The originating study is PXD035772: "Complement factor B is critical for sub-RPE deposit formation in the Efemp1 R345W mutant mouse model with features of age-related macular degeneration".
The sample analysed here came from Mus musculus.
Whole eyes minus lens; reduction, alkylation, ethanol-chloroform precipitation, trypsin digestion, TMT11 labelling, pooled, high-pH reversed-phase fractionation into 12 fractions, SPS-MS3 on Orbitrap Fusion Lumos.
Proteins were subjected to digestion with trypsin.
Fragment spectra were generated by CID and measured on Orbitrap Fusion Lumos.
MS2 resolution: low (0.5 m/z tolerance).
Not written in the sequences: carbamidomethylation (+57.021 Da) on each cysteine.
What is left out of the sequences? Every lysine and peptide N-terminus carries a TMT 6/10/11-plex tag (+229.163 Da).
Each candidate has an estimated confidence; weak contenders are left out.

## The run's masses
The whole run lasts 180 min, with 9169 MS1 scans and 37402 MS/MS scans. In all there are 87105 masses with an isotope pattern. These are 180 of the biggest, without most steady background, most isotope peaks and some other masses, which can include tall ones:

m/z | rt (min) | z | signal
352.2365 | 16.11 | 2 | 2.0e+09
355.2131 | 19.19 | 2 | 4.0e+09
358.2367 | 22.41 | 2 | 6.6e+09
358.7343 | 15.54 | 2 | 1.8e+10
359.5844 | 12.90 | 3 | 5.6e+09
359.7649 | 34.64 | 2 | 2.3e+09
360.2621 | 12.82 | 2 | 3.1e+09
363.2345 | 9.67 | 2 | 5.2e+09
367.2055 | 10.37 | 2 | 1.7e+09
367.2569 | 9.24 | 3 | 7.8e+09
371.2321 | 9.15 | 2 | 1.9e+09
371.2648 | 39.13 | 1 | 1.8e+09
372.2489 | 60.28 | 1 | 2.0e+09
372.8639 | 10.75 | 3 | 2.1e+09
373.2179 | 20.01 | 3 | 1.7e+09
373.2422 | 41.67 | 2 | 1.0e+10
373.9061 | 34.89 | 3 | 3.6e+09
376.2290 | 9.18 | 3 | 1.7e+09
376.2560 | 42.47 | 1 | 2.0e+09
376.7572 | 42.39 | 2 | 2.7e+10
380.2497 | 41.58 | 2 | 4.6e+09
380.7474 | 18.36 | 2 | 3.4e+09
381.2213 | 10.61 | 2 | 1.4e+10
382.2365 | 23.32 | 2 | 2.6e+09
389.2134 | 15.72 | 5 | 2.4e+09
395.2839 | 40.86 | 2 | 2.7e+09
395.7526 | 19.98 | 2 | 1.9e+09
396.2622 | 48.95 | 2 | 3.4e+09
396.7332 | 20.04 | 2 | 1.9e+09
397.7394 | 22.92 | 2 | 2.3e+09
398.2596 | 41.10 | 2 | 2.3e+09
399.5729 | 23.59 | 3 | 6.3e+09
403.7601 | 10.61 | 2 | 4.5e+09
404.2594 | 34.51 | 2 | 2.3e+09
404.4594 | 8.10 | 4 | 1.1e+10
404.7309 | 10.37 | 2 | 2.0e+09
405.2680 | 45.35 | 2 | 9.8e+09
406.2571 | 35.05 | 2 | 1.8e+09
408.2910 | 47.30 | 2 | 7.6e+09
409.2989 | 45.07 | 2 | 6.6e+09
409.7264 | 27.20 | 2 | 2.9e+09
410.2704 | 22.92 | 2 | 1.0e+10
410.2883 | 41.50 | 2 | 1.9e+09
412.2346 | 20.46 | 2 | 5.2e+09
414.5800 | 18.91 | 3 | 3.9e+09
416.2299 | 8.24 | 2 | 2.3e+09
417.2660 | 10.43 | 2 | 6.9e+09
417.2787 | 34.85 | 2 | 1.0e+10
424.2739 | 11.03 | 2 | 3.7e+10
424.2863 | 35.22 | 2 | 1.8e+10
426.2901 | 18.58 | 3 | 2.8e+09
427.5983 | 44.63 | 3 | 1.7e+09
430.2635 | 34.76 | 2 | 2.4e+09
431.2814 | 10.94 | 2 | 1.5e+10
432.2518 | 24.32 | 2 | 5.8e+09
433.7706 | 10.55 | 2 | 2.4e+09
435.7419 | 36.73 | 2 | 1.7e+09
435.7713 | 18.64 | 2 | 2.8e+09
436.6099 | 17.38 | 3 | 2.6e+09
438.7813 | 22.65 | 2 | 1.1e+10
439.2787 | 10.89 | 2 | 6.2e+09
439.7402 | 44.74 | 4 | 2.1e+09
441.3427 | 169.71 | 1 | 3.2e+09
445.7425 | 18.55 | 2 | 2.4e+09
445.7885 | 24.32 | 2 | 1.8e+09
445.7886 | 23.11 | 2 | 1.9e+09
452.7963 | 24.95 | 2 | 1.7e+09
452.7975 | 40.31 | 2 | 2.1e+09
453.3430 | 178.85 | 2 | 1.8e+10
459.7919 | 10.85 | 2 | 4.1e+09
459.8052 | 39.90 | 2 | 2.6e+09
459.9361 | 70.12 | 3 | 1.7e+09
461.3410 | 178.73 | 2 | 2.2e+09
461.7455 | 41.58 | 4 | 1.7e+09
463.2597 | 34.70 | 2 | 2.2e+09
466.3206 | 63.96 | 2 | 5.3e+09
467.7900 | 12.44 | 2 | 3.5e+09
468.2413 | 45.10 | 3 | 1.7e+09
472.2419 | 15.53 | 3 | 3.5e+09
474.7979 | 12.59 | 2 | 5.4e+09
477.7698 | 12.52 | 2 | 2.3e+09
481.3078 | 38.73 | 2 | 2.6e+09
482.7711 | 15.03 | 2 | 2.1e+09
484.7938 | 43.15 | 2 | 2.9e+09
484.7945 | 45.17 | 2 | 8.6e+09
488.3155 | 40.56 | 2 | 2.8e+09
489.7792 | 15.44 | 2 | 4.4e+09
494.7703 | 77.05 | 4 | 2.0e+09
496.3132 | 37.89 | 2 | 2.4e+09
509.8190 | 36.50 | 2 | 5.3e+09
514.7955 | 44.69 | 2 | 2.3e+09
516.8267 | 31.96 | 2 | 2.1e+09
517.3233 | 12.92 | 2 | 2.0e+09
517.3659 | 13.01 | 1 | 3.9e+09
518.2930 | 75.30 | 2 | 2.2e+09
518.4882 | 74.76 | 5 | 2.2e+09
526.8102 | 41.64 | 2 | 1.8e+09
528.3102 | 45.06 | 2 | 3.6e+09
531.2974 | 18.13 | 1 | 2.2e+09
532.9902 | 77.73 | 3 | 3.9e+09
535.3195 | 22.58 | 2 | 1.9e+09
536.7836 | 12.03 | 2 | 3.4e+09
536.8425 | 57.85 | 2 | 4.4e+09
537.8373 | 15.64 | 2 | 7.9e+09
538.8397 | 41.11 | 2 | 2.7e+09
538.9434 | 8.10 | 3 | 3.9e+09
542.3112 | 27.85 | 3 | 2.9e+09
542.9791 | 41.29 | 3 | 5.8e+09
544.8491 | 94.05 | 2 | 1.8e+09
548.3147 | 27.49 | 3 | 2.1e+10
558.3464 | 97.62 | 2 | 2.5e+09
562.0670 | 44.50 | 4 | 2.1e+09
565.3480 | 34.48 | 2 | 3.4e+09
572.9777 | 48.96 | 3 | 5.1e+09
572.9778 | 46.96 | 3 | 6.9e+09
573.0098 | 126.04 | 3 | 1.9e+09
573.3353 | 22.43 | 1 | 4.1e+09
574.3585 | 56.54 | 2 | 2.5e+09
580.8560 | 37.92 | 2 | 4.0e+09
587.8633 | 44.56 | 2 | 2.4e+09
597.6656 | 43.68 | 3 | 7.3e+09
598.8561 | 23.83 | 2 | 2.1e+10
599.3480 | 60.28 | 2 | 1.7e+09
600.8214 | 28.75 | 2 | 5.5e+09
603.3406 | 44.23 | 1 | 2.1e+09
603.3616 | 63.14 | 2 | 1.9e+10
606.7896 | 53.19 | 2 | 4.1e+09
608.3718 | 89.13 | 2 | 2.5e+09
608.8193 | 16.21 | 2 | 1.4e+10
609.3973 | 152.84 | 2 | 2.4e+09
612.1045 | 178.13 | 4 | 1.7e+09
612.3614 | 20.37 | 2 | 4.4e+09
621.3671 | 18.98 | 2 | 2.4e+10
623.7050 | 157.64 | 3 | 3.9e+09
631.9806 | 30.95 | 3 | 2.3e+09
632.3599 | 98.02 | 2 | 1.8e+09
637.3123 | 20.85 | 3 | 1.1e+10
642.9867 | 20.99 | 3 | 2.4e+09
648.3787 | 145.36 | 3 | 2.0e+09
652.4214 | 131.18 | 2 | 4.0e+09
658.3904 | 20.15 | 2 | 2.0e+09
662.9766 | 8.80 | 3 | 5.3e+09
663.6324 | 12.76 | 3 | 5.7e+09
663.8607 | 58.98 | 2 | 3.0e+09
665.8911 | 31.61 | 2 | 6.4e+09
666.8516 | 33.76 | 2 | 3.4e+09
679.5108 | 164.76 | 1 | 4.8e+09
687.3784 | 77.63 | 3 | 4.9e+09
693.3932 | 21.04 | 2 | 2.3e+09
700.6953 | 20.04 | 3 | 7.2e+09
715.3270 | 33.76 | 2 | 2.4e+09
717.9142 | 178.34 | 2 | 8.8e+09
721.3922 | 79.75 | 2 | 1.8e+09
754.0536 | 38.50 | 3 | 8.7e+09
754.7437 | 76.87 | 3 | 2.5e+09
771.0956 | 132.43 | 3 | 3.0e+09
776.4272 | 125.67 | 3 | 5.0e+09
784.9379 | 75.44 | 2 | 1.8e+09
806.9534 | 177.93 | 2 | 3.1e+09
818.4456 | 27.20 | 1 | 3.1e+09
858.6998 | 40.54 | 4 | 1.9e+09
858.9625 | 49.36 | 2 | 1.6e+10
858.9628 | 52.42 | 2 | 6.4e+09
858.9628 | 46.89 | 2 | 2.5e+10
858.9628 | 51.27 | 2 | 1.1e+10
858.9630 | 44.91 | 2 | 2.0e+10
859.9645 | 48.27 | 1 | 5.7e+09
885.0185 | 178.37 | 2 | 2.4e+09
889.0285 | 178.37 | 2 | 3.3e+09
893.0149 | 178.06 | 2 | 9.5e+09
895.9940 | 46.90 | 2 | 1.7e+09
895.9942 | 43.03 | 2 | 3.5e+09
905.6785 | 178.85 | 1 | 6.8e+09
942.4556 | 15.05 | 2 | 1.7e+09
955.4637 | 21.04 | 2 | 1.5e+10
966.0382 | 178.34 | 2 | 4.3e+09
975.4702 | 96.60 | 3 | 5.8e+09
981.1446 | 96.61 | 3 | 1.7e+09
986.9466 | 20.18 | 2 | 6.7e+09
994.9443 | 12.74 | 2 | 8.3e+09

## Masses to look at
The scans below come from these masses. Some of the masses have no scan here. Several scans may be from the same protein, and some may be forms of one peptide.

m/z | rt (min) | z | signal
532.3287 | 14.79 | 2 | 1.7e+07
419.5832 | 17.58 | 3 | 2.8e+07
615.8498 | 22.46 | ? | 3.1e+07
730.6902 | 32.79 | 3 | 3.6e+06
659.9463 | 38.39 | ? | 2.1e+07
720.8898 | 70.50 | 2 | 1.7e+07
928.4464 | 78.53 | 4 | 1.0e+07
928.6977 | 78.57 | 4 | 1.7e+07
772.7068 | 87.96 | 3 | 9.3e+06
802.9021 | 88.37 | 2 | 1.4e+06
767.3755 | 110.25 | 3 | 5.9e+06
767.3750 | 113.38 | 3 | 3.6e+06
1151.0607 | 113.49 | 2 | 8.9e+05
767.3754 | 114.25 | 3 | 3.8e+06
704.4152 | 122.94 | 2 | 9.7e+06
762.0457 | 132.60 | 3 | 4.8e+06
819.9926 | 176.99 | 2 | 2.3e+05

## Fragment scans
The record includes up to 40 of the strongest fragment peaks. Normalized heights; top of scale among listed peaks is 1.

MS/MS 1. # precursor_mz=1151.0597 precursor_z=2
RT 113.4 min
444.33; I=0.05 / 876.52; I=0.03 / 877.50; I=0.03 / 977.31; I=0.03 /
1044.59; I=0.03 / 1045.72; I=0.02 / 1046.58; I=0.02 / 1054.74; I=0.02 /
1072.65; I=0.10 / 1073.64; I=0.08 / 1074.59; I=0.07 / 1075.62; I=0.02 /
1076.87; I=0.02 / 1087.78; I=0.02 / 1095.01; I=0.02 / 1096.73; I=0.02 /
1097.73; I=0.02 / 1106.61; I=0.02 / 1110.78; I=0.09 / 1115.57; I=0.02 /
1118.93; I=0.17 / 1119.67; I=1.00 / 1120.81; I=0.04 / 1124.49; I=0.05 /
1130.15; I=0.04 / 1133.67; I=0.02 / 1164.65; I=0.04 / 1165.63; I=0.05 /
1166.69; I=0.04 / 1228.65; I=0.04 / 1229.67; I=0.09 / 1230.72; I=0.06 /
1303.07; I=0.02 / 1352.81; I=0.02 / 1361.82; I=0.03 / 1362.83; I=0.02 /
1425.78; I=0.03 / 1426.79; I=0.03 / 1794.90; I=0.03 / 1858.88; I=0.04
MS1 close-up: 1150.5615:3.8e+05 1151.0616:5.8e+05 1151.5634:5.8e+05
Peak identities: [(1072.65, "b8"), (1073.64, "b8 iso1"), (444.33, "b2"), (1228.65, "y8"), (876.52, "b6"), (1044.59, "a8"), (1115.57, "y7"), (1054.74, "b8-H2O")]
Sequences that fit:
1. VDGQSCPVP[+15.9949]MMYQEGK isolated at M+1 (25%)
2. VDGQSCPVPMM[+15.9949]YQEGK isolated at M+1 (15%)
3. VDGQSCPVPM[+15.9949]MYQEGK isolated at M+1 (10%)
4. none of these (50%)

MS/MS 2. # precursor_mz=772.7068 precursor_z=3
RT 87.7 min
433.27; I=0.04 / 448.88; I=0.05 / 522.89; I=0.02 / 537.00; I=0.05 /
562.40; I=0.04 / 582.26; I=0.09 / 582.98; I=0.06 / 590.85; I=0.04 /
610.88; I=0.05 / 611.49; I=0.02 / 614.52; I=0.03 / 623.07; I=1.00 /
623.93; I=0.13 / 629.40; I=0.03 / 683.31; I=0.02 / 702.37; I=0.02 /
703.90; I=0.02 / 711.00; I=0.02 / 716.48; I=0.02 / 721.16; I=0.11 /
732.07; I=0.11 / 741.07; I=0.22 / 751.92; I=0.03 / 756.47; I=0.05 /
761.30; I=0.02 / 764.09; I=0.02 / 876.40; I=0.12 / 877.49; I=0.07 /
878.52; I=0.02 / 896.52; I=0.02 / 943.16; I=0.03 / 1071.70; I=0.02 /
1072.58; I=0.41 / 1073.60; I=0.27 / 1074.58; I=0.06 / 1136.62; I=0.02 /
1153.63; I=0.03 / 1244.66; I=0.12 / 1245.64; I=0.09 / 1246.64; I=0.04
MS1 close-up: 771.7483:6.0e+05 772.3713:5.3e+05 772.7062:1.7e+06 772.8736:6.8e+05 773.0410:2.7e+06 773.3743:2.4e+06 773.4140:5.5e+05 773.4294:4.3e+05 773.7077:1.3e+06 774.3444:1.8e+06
Peak identities: [(623.07, "y8 2+"), (1072.58, "b8"), (1073.60, "b8 iso1"), (876.40, "b6"), (1244.66, "y8"), (721.16, "y10 2+"), (1245.64, "y8 iso1"), (877.49, "b6 iso1"), (537.00, "b8 2+"), (433.27, "y2"), (562.40, "y3"), (629.40, "b4"), (716.48, "b5")]
Sequences that fit:
1. VDGQSCPVPM[+15.9949]M[+15.9949]YQEGK (90%)

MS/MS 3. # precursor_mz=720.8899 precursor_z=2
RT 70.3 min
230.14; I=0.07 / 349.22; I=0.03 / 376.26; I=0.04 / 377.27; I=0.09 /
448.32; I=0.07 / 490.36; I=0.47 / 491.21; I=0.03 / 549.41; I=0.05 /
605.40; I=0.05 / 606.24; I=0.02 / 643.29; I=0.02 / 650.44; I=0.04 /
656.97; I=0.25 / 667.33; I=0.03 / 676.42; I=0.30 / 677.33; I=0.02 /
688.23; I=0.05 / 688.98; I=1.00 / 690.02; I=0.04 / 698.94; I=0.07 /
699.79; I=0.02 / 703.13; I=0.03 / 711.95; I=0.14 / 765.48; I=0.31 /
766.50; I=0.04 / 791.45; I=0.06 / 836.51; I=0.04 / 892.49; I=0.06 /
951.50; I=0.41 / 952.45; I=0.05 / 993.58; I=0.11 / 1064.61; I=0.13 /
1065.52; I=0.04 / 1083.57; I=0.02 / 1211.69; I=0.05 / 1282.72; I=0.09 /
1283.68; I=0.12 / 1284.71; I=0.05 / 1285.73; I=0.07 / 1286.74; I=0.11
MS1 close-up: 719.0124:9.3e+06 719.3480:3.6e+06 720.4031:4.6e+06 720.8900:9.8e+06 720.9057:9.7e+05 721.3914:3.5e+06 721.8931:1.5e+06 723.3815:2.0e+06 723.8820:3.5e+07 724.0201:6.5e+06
Peak identities: [(490.36, "y3"), (951.50, "b7"), (765.48, "b5"), (676.42, "y5"), (711.95, "parent-H2O 2+"), (1064.61, "y9"), (993.58, "y8"), (377.27, "b1"), (448.32, "b2"), (892.49, "y7"), (791.45, "y6"), (549.41, "b3"), (605.40, "y4"), (952.45, "b7 iso1"), (766.50, "b5 iso1"), (1065.52, "b9"), (376.26, "y1"), (836.51, "b6"), (650.44, "b4"), (491.21, "y3 iso1"), (349.22, "a1"), (677.33, "y5 iso1"), (606.24, "y4 iso1")]
Sequences that fit:
1. FATTDADGGK (99%)

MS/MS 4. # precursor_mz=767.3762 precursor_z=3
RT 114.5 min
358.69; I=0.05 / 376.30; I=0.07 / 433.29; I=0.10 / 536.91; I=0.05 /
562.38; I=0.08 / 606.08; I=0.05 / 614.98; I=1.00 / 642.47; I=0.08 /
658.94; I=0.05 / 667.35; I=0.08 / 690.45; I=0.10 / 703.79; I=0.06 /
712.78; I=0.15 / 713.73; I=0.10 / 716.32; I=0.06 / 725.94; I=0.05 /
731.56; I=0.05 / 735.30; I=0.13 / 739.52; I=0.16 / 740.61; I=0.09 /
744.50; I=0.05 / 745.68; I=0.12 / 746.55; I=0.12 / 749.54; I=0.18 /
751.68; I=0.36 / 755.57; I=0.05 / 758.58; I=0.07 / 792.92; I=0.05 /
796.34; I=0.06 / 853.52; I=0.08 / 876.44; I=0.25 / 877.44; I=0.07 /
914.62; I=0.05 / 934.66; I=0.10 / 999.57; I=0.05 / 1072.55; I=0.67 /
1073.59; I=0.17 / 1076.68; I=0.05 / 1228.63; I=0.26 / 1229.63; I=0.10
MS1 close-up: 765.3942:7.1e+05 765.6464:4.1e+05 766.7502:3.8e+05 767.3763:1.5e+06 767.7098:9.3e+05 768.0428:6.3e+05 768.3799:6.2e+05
Against scan 2, this peptide measures about 15.99 Da lighter. The peaks in common include scan 2's b5, b6, b8, b8 2+, y2 and y3. Moved by the same mass, divided by the ion's charge: that scan's y8 to 1228.63, y8 2+ to 614.98, y10 2+ to 712.78.
Peak identities: [(614.98, "y8 2+"), (1072.55, "b8"), (1228.63, "y8"), (876.44, "b6"), (1073.59, "b8 iso1"), (712.78, "y10 2+"), (690.45, "y4"), (1229.63, "y8 iso1"), (433.29, "y2"), (934.66, "b14 2+"), (853.52, "y5"), (562.38, "y3"), (877.44, "b6 iso1"), (376.30, "y1"), (716.32, "b5"), (536.91, "b8 2+"), (658.94, "b10 2+"), (792.92, "y11 2+"), (358.69, "b5 2+")]
Sequences that fit:
1. VDGQSCPVPM[+15.9949]MYQEGK (65%)
2. VDGQSCPVPMM[+15.9949]YQEGK (35%)

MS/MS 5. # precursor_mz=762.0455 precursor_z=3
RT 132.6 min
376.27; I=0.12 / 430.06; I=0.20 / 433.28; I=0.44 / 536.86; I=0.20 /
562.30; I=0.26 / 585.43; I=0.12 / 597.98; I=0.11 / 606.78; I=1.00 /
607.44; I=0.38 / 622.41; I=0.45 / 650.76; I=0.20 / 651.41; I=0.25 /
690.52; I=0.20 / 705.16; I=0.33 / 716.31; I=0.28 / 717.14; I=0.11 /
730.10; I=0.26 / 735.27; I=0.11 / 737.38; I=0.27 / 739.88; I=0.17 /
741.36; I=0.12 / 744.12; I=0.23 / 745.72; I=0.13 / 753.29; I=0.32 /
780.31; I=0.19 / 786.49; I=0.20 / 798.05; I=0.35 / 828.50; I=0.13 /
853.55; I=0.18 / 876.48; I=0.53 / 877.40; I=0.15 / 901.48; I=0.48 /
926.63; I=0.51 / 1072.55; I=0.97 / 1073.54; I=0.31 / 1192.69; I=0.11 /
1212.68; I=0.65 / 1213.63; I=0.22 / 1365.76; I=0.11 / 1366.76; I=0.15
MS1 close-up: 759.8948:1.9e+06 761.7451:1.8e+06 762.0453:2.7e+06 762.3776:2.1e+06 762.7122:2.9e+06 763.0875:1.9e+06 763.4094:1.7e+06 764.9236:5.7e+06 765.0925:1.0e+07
Compared with scan 2, the neutral mass is about 31.98 Da lighter. The peaks in common include that scan's b6, b8, b8 2+, y2 and y3. Shifted by that mass, divided by the ion's charge: that scan's y8 to 1212.68, y8 2+ to 606.78, y10 2+ to 705.16.
Peak identities: [(606.78, "y8 2+"), (1072.55, "b8"), (1212.68, "y8"), (876.48, "b6"), (926.63, "b14 2+"), (433.28, "y2"), (798.05, "b12 2+"), (705.16, "y10 2+"), (1073.54, "b8 iso1"), (716.31, "b5 or b11 2+"), (562.30, "y3"), (1213.63, "y8 iso1"), (536.86, "b8 2+"), (690.52, "y4"), (650.76, "b10 2+"), (853.55, "y5"), (877.40, "b6 iso1"), (828.50, "y12 2+"), (376.27, "y1"), (585.43, "b9 2+"), (597.98, "y8-H2O 2+")]
Sequences that fit:
1. VDGQSCPVPMMYQEGK (99%)

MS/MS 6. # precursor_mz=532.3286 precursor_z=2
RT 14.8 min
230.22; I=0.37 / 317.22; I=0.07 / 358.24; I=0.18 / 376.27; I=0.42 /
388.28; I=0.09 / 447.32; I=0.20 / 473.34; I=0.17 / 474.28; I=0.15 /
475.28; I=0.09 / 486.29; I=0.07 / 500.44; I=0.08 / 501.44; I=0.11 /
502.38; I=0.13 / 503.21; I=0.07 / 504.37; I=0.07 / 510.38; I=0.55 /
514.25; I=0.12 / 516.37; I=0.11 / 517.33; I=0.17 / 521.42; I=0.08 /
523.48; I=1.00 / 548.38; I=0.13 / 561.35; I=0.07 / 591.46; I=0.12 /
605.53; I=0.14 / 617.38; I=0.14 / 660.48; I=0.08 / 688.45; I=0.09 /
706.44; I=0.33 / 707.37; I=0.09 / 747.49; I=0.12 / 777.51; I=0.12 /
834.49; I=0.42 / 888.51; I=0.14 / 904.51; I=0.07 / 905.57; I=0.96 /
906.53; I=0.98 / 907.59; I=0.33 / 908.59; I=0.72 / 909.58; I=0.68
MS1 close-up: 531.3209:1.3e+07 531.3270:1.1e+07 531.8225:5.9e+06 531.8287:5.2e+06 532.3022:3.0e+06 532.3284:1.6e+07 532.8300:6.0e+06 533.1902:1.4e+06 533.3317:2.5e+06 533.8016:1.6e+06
Peak identities: [(523.48, "parent-H2O 2+"), (376.27, "y1"), (706.44, "y5"), (447.32, "y2"), (358.24, "b2"), (617.38, "b5"), (548.38, "y3"), (777.51, "y6"), (516.37, "b4"), (688.45, "b6 or y5-H2O"), (707.37, "y5 iso1")]
Sequences that fit:
1. GASATAK (90%)
2. GAATSAK (5%)

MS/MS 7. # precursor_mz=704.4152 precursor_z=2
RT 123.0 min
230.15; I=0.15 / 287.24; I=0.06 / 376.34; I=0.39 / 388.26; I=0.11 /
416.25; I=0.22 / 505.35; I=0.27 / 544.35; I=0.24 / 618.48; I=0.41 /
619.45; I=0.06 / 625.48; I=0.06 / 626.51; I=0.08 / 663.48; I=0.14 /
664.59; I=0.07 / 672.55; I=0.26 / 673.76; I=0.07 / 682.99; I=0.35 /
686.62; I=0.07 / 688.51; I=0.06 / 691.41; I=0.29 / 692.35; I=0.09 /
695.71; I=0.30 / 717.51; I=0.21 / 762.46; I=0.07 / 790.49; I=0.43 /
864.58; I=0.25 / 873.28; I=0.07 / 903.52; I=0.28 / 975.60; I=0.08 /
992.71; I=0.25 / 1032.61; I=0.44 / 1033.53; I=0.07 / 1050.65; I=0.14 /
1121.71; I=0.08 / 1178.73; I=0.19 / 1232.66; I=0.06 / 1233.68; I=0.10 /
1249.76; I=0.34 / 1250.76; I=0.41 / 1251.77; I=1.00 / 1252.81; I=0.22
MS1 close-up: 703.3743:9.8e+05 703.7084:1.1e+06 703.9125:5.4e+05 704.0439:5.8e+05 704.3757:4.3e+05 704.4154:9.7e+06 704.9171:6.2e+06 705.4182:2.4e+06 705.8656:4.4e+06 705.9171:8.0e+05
Peak identities: [(1032.61, "b7"), (790.49, "b5"), (618.48, "y3"), (376.34, "y1"), (695.71, "parent-H2O 2+"), (691.41, "b4"), (903.52, "b6"), (505.35, "y2"), (992.71, "y6"), (864.58, "y5"), (544.35, "b3"), (416.25, "b2"), (717.51, "y4"), (388.26, "a2"), (692.35, "b4 iso1"), (975.60, "y6-NH3"), (1121.71, "y7"), (1033.53, "b7 iso1"), (762.46, "a5"), (619.45, "y3 iso1"), (287.24, "b1")]
Sequences that fit:
1. GEQFVLEK (99%)

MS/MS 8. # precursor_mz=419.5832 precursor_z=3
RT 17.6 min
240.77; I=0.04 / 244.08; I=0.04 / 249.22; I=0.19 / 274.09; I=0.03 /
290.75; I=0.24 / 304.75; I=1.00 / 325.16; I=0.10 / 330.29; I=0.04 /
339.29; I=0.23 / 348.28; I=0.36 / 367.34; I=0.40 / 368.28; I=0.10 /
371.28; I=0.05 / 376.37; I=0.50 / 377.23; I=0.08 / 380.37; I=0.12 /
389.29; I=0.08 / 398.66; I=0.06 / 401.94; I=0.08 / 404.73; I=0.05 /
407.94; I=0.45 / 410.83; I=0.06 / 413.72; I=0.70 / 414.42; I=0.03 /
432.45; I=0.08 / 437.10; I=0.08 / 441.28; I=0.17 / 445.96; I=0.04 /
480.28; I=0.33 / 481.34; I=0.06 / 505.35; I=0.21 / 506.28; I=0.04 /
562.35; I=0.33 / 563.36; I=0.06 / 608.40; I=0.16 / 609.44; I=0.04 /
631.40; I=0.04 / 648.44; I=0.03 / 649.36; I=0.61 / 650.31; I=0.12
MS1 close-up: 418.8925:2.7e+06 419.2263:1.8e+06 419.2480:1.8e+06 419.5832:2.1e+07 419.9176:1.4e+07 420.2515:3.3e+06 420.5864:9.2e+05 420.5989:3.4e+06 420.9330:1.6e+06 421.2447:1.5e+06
Peak identities: [(304.75, "b3 2+"), (413.72, "parent-H2O 3+"), (649.36, "y4"), (376.37, "y1"), (367.34, "b1"), (348.28, "b4 2+"), (480.28, "b2"), (562.35, "y3"), (339.29, "a1 or b4-H2O 2+"), (505.35, "y2"), (441.28, "b6 2+"), (608.40, "b3"), (380.37, "y5-H2O 2+"), (650.31, "y4 iso1"), (325.16, "y4 2+"), (368.28, "b1 iso1"), (389.29, "y5 2+"), (377.23, "y1 iso1"), (563.36, "y3 iso1"), (481.34, "b2 iso1"), (240.77, "b2 2+"), (609.44, "b3 iso1"), (445.96, "y6 2+"), (631.40, "y4-H2O"), (506.28, "y2 iso1")]
Sequences that fit:
1. HLQSGEK (99%)

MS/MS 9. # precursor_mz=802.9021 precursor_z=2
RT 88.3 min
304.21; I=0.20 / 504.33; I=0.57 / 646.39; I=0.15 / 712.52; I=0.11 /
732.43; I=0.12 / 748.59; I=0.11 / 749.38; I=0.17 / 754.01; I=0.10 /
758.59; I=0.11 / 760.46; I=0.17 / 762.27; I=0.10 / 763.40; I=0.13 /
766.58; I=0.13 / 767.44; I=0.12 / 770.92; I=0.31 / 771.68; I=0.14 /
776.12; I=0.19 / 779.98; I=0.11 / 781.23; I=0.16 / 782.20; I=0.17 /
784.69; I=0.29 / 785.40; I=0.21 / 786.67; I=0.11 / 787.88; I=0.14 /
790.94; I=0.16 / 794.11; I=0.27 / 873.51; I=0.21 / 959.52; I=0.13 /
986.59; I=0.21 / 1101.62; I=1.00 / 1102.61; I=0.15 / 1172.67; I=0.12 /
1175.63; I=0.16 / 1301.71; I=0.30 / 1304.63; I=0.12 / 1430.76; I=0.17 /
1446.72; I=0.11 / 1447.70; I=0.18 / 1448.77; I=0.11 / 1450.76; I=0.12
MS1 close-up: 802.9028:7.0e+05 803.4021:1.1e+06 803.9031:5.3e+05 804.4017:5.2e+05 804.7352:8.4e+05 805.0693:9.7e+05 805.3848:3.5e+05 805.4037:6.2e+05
Peak identities: [(1101.62, "b8"), (504.33, "y4"), (1301.71, "b10"), (794.11, "parent-H2O 2+"), (873.51, "b6"), (986.59, "b7"), (304.21, "y2"), (760.46, "b5"), (1430.76, "b11"), (1175.63, "y10"), (646.39, "b4"), (1102.61, "b8 iso1"), (959.52, "y8"), (1172.67, "b9"), (732.43, "y6"), (1304.63, "y11")]
Sequences that fit:
1. AESENLLDAEER (99%)

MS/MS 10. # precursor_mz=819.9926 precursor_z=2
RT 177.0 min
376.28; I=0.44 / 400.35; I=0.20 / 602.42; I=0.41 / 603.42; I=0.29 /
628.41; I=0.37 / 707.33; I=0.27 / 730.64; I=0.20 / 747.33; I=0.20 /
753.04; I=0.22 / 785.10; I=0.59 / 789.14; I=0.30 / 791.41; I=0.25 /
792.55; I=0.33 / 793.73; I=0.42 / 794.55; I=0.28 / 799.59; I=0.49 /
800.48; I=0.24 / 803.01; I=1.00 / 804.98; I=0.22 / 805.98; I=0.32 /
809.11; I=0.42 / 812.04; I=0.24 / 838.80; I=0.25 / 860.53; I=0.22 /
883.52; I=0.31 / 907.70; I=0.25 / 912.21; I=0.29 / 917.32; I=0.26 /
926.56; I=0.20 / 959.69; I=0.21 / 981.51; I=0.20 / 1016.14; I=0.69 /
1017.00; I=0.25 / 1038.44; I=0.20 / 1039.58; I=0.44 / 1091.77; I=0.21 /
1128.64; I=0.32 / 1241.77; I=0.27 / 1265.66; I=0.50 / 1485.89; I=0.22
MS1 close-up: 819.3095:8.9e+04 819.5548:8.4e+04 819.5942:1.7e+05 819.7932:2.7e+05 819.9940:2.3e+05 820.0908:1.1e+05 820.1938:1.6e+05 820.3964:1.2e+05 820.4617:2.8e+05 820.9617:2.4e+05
Peak identities: no assignments
Sequences that fit: no peptide assigned

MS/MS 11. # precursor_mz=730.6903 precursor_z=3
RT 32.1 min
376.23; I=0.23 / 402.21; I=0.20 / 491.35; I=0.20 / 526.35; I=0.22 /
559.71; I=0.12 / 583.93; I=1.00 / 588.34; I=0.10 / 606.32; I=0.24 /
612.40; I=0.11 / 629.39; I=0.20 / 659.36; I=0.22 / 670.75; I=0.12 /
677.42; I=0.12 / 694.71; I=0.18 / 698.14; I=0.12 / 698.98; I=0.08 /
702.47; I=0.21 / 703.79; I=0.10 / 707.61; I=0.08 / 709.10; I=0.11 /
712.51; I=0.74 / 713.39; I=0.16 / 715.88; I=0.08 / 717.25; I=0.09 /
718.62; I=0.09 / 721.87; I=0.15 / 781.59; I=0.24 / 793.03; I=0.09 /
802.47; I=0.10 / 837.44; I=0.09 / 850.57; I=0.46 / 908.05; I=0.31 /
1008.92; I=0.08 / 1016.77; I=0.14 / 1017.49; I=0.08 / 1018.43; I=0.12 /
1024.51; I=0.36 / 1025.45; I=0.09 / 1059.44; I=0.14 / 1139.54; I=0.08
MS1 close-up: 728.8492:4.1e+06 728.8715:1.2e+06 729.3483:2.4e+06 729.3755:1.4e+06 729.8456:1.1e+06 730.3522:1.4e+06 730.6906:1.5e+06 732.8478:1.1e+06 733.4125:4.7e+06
Peak identities: [(583.93, "b8 2+"), (850.57, "b13 2+ or y5"), (1024.51, "y7"), (908.05, "b14 2+"), (781.59, "y12 2+"), (606.32, "y3"), (376.23, "y1"), (526.35, "b7 2+"), (629.39, "b3"), (491.35, "y2"), (670.75, "b10 2+"), (612.40, "b3-NH3"), (588.34, "y3-H2O"), (793.03, "b12 2+"), (1025.45, "y7 iso1"), (1139.54, "y8")]
Sequences that fit:
1. RENPPVEDSSDEDDK (99%)

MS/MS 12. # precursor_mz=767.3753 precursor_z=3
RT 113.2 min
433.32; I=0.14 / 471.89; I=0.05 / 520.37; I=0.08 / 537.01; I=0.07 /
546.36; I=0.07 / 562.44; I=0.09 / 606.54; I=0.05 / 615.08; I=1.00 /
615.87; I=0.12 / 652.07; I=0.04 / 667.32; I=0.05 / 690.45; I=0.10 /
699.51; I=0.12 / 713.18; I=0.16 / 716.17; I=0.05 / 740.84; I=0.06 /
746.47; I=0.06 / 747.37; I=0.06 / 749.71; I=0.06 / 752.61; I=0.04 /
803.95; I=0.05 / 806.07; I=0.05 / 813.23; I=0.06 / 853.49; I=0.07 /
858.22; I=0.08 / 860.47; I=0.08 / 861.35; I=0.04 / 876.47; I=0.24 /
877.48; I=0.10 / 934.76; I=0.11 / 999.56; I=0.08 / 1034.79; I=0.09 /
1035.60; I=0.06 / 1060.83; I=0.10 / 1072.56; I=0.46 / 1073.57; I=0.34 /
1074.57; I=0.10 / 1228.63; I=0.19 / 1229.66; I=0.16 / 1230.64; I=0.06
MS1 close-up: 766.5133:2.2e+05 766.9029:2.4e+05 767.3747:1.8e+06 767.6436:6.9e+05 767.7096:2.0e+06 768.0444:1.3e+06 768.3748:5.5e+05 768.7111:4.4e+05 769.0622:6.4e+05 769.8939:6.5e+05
Relative to scan 2, the neutral mass is about 15.99 Da lighter. The peaks in common include scan 2's b6, b8, b8 2+, y2 and y3. Shifted by that mass, divided by the ion's charge: scan 2's y8 to 1228.63, y8 2+ to 615.08, y10 2+ to 713.18.
Peak identities: [(615.08, "y8 2+"), (1072.56, "b8"), (1073.57, "b8 iso1"), (876.47, "b6"), (1228.63, "y8"), (1229.66, "y8 iso1"), (713.18, "y10 2+"), (433.32, "y2"), (934.76, "b14 2+"), (877.48, "b6 iso1"), (690.45, "y4"), (562.44, "y3"), (537.01, "b8 2+"), (853.49, "y5"), (806.07, "b12 2+")]
Sequences that fit:
1. VDGQSCPVPMM[+15.9949]YQEGK (60%)
2. VDGQSCPVPM[+15.9949]MYQEGK (30%)

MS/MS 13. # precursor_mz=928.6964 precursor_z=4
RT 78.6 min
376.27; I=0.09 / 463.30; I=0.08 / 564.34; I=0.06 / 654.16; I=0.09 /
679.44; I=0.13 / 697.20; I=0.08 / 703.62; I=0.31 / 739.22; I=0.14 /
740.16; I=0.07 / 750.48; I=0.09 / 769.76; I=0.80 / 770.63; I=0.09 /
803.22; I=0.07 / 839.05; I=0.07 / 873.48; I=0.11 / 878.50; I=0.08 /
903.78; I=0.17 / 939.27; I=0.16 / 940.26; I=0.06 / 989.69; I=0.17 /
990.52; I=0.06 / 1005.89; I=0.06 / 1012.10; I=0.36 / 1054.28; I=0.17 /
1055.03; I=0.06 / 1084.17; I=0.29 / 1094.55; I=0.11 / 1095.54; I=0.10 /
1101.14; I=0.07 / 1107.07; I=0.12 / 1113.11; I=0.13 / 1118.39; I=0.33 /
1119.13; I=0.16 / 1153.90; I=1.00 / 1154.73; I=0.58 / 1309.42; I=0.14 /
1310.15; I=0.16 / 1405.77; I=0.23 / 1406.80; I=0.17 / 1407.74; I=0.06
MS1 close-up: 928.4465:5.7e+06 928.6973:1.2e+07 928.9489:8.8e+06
Peak identities: [(1153.90, "b21 2+"), (1118.39, "y19 2+ or b20 2+"), (703.62, "y11 2+"), (1405.77, "y11"), (1406.80, "y11 iso1"), (903.78, "b16 2+"), (1054.28, "b19 2+"), (989.69, "b18 2+"), (939.27, "b17 2+"), (739.22, "b13 2+ or y12 2+"), (1309.42, "b24 2+"), (679.44, "y4"), (1094.55, "y8"), (1095.54, "y8 iso1"), (376.27, "y1"), (750.48, "y5"), (463.30, "y2"), (878.50, "y6"), (839.05, "b15 2+"), (564.34, "y3")]
Sequences that fit:
1. ATEAAPQPHEASGEAEATEQAPDVSEQADTSK isolated at M+1 (85%)
2. none of these (15%)

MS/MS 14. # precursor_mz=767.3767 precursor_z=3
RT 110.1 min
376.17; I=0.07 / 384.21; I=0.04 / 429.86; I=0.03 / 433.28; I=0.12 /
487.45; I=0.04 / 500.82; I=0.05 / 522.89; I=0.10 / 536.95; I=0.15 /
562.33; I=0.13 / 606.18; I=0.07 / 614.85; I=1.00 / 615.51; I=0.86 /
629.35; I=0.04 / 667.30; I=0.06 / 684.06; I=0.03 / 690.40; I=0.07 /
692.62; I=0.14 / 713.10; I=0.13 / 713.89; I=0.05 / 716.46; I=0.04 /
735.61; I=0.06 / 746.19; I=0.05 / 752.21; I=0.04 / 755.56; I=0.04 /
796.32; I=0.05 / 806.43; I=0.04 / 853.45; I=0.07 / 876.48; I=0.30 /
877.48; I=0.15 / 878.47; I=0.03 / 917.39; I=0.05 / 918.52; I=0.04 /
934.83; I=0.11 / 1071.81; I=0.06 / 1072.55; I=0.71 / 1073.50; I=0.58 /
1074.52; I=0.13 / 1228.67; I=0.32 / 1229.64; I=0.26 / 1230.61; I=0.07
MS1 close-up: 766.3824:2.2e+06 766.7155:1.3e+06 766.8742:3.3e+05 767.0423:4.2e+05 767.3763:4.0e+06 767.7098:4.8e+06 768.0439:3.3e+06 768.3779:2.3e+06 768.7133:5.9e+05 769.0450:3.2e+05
Relative to scan 2, the neutral mass is about 15.99 Da lighter. Shared peaks include scan 2's b4, b5, b6, b8, b8 2+, y2 and y3. Shifted by that mass, divided by the ion's charge: that scan's y8 to 1228.67, y8 2+ to 614.85, y10 2+ to 713.10.
Peak identities: [(614.85, "y8 2+"), (1072.55, "b8"), (1073.50, "b8 iso1"), (1228.67, "y8"), (876.48, "b6"), (1229.64, "y8 iso1"), (877.48, "b6 iso1"), (536.95, "b8 2+"), (713.10, "y10 2+"), (562.33, "y3"), (433.28, "y2"), (934.83, "b14 2+"), (853.45, "y5"), (690.40, "y4"), (376.17, "y1"), (500.82, "y6 2+"), (629.35, "b4"), (716.46, "b5")]
Sequences that fit:
1. VDGQSCPVPMM[+15.9949]YQEGK (60%)
2. VDGQSCPVPM[+15.9949]MYQEGK (35%)

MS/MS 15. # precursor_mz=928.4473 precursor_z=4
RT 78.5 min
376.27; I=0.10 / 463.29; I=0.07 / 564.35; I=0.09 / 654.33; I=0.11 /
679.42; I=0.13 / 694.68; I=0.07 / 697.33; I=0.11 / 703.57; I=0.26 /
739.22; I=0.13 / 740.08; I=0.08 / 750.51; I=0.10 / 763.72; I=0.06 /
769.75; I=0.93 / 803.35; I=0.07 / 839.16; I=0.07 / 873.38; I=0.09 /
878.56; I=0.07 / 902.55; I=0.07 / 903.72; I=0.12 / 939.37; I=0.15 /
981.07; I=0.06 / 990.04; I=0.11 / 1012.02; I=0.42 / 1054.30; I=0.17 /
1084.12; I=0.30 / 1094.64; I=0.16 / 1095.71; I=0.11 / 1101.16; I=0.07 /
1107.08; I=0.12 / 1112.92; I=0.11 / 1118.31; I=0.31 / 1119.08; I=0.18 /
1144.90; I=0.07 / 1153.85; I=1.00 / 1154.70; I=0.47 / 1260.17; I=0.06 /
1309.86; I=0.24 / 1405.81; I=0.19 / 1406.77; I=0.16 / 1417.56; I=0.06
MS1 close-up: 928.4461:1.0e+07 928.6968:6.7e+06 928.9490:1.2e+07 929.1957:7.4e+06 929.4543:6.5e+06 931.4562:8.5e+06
Peak identities: [(1153.85, "b21 2+"), (1118.31, "y19 2+ or b20 2+"), (703.57, "y11 2+"), (1405.81, "y11"), (1054.30, "b19 2+"), (1094.64, "y8"), (1406.77, "y11 iso1"), (939.37, "b17 2+"), (739.22, "b13 2+ or y12 2+"), (679.42, "y4"), (903.72, "b16 2+"), (1095.71, "y8 iso1"), (376.27, "y1"), (750.51, "y5"), (564.35, "y3"), (839.16, "b15 2+"), (463.29, "y2"), (878.56, "y6"), (1417.56, "b26 2+")]
Sequences that fit:
1. ATEAAPQPHEASGEAEATEQAPDVSEQADTSK (99%)

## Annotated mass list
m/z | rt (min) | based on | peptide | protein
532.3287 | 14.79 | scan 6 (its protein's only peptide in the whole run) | GASATAK | Pten (rests on one peptide)
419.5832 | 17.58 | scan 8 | HLQSGEK | Ccar2
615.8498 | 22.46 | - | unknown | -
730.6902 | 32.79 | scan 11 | RENPPVEDSSDEDDK | Stt3b
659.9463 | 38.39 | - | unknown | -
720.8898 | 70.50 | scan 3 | FATTDADGGK | Myh3
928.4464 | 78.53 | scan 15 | ATEAAPQPHEASGEAEATEQAPDVSEQADTSK | Ccar2
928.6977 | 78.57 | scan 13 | ATEAAPQPHEASGEAEATEQAPDVSEQADTSK isolated at M+1 | Ccar2
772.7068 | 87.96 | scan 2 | VDGQSCPVPM[+15.9949]M[+15.9949]YQEGK | Serpinc1
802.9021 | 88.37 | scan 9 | AESENLLDAEER | Myh3
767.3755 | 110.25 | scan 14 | VDGQSCPVPMM[+15.9949]YQEGK (site uncertain) | Serpinc1
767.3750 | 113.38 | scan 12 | VDGQSCPVPMM[+15.9949]YQEGK (site uncertain) | Serpinc1
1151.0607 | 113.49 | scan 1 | VDGQSCPVP[+15.9949]MMYQEGK isolated at M+1 (only a guess) | Serpinc1, if the peptide is right
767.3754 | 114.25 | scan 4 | VDGQSCPVPM[+15.9949]MYQEGK (site uncertain) | Serpinc1
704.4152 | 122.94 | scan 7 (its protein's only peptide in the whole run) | GEQFVLEK | Crybb3 (rests on one peptide)
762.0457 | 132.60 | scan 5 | VDGQSCPVPMMYQEGK | Serpinc1
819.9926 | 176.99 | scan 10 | unknown | -

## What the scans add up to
- Scans 3 and 9: 2 peptides of Myosin-3 (Myh3, P13541). These scans cover residues 625-634 and 894-905 of its 1940 residues.
- Scans 8, 13 and 15: 2 peptides of Cell cycle and apoptosis regulator protein 2 (Ccar2, Q8VDP4). These scans cover residues 48-54 and 447-478 of its 922 residues.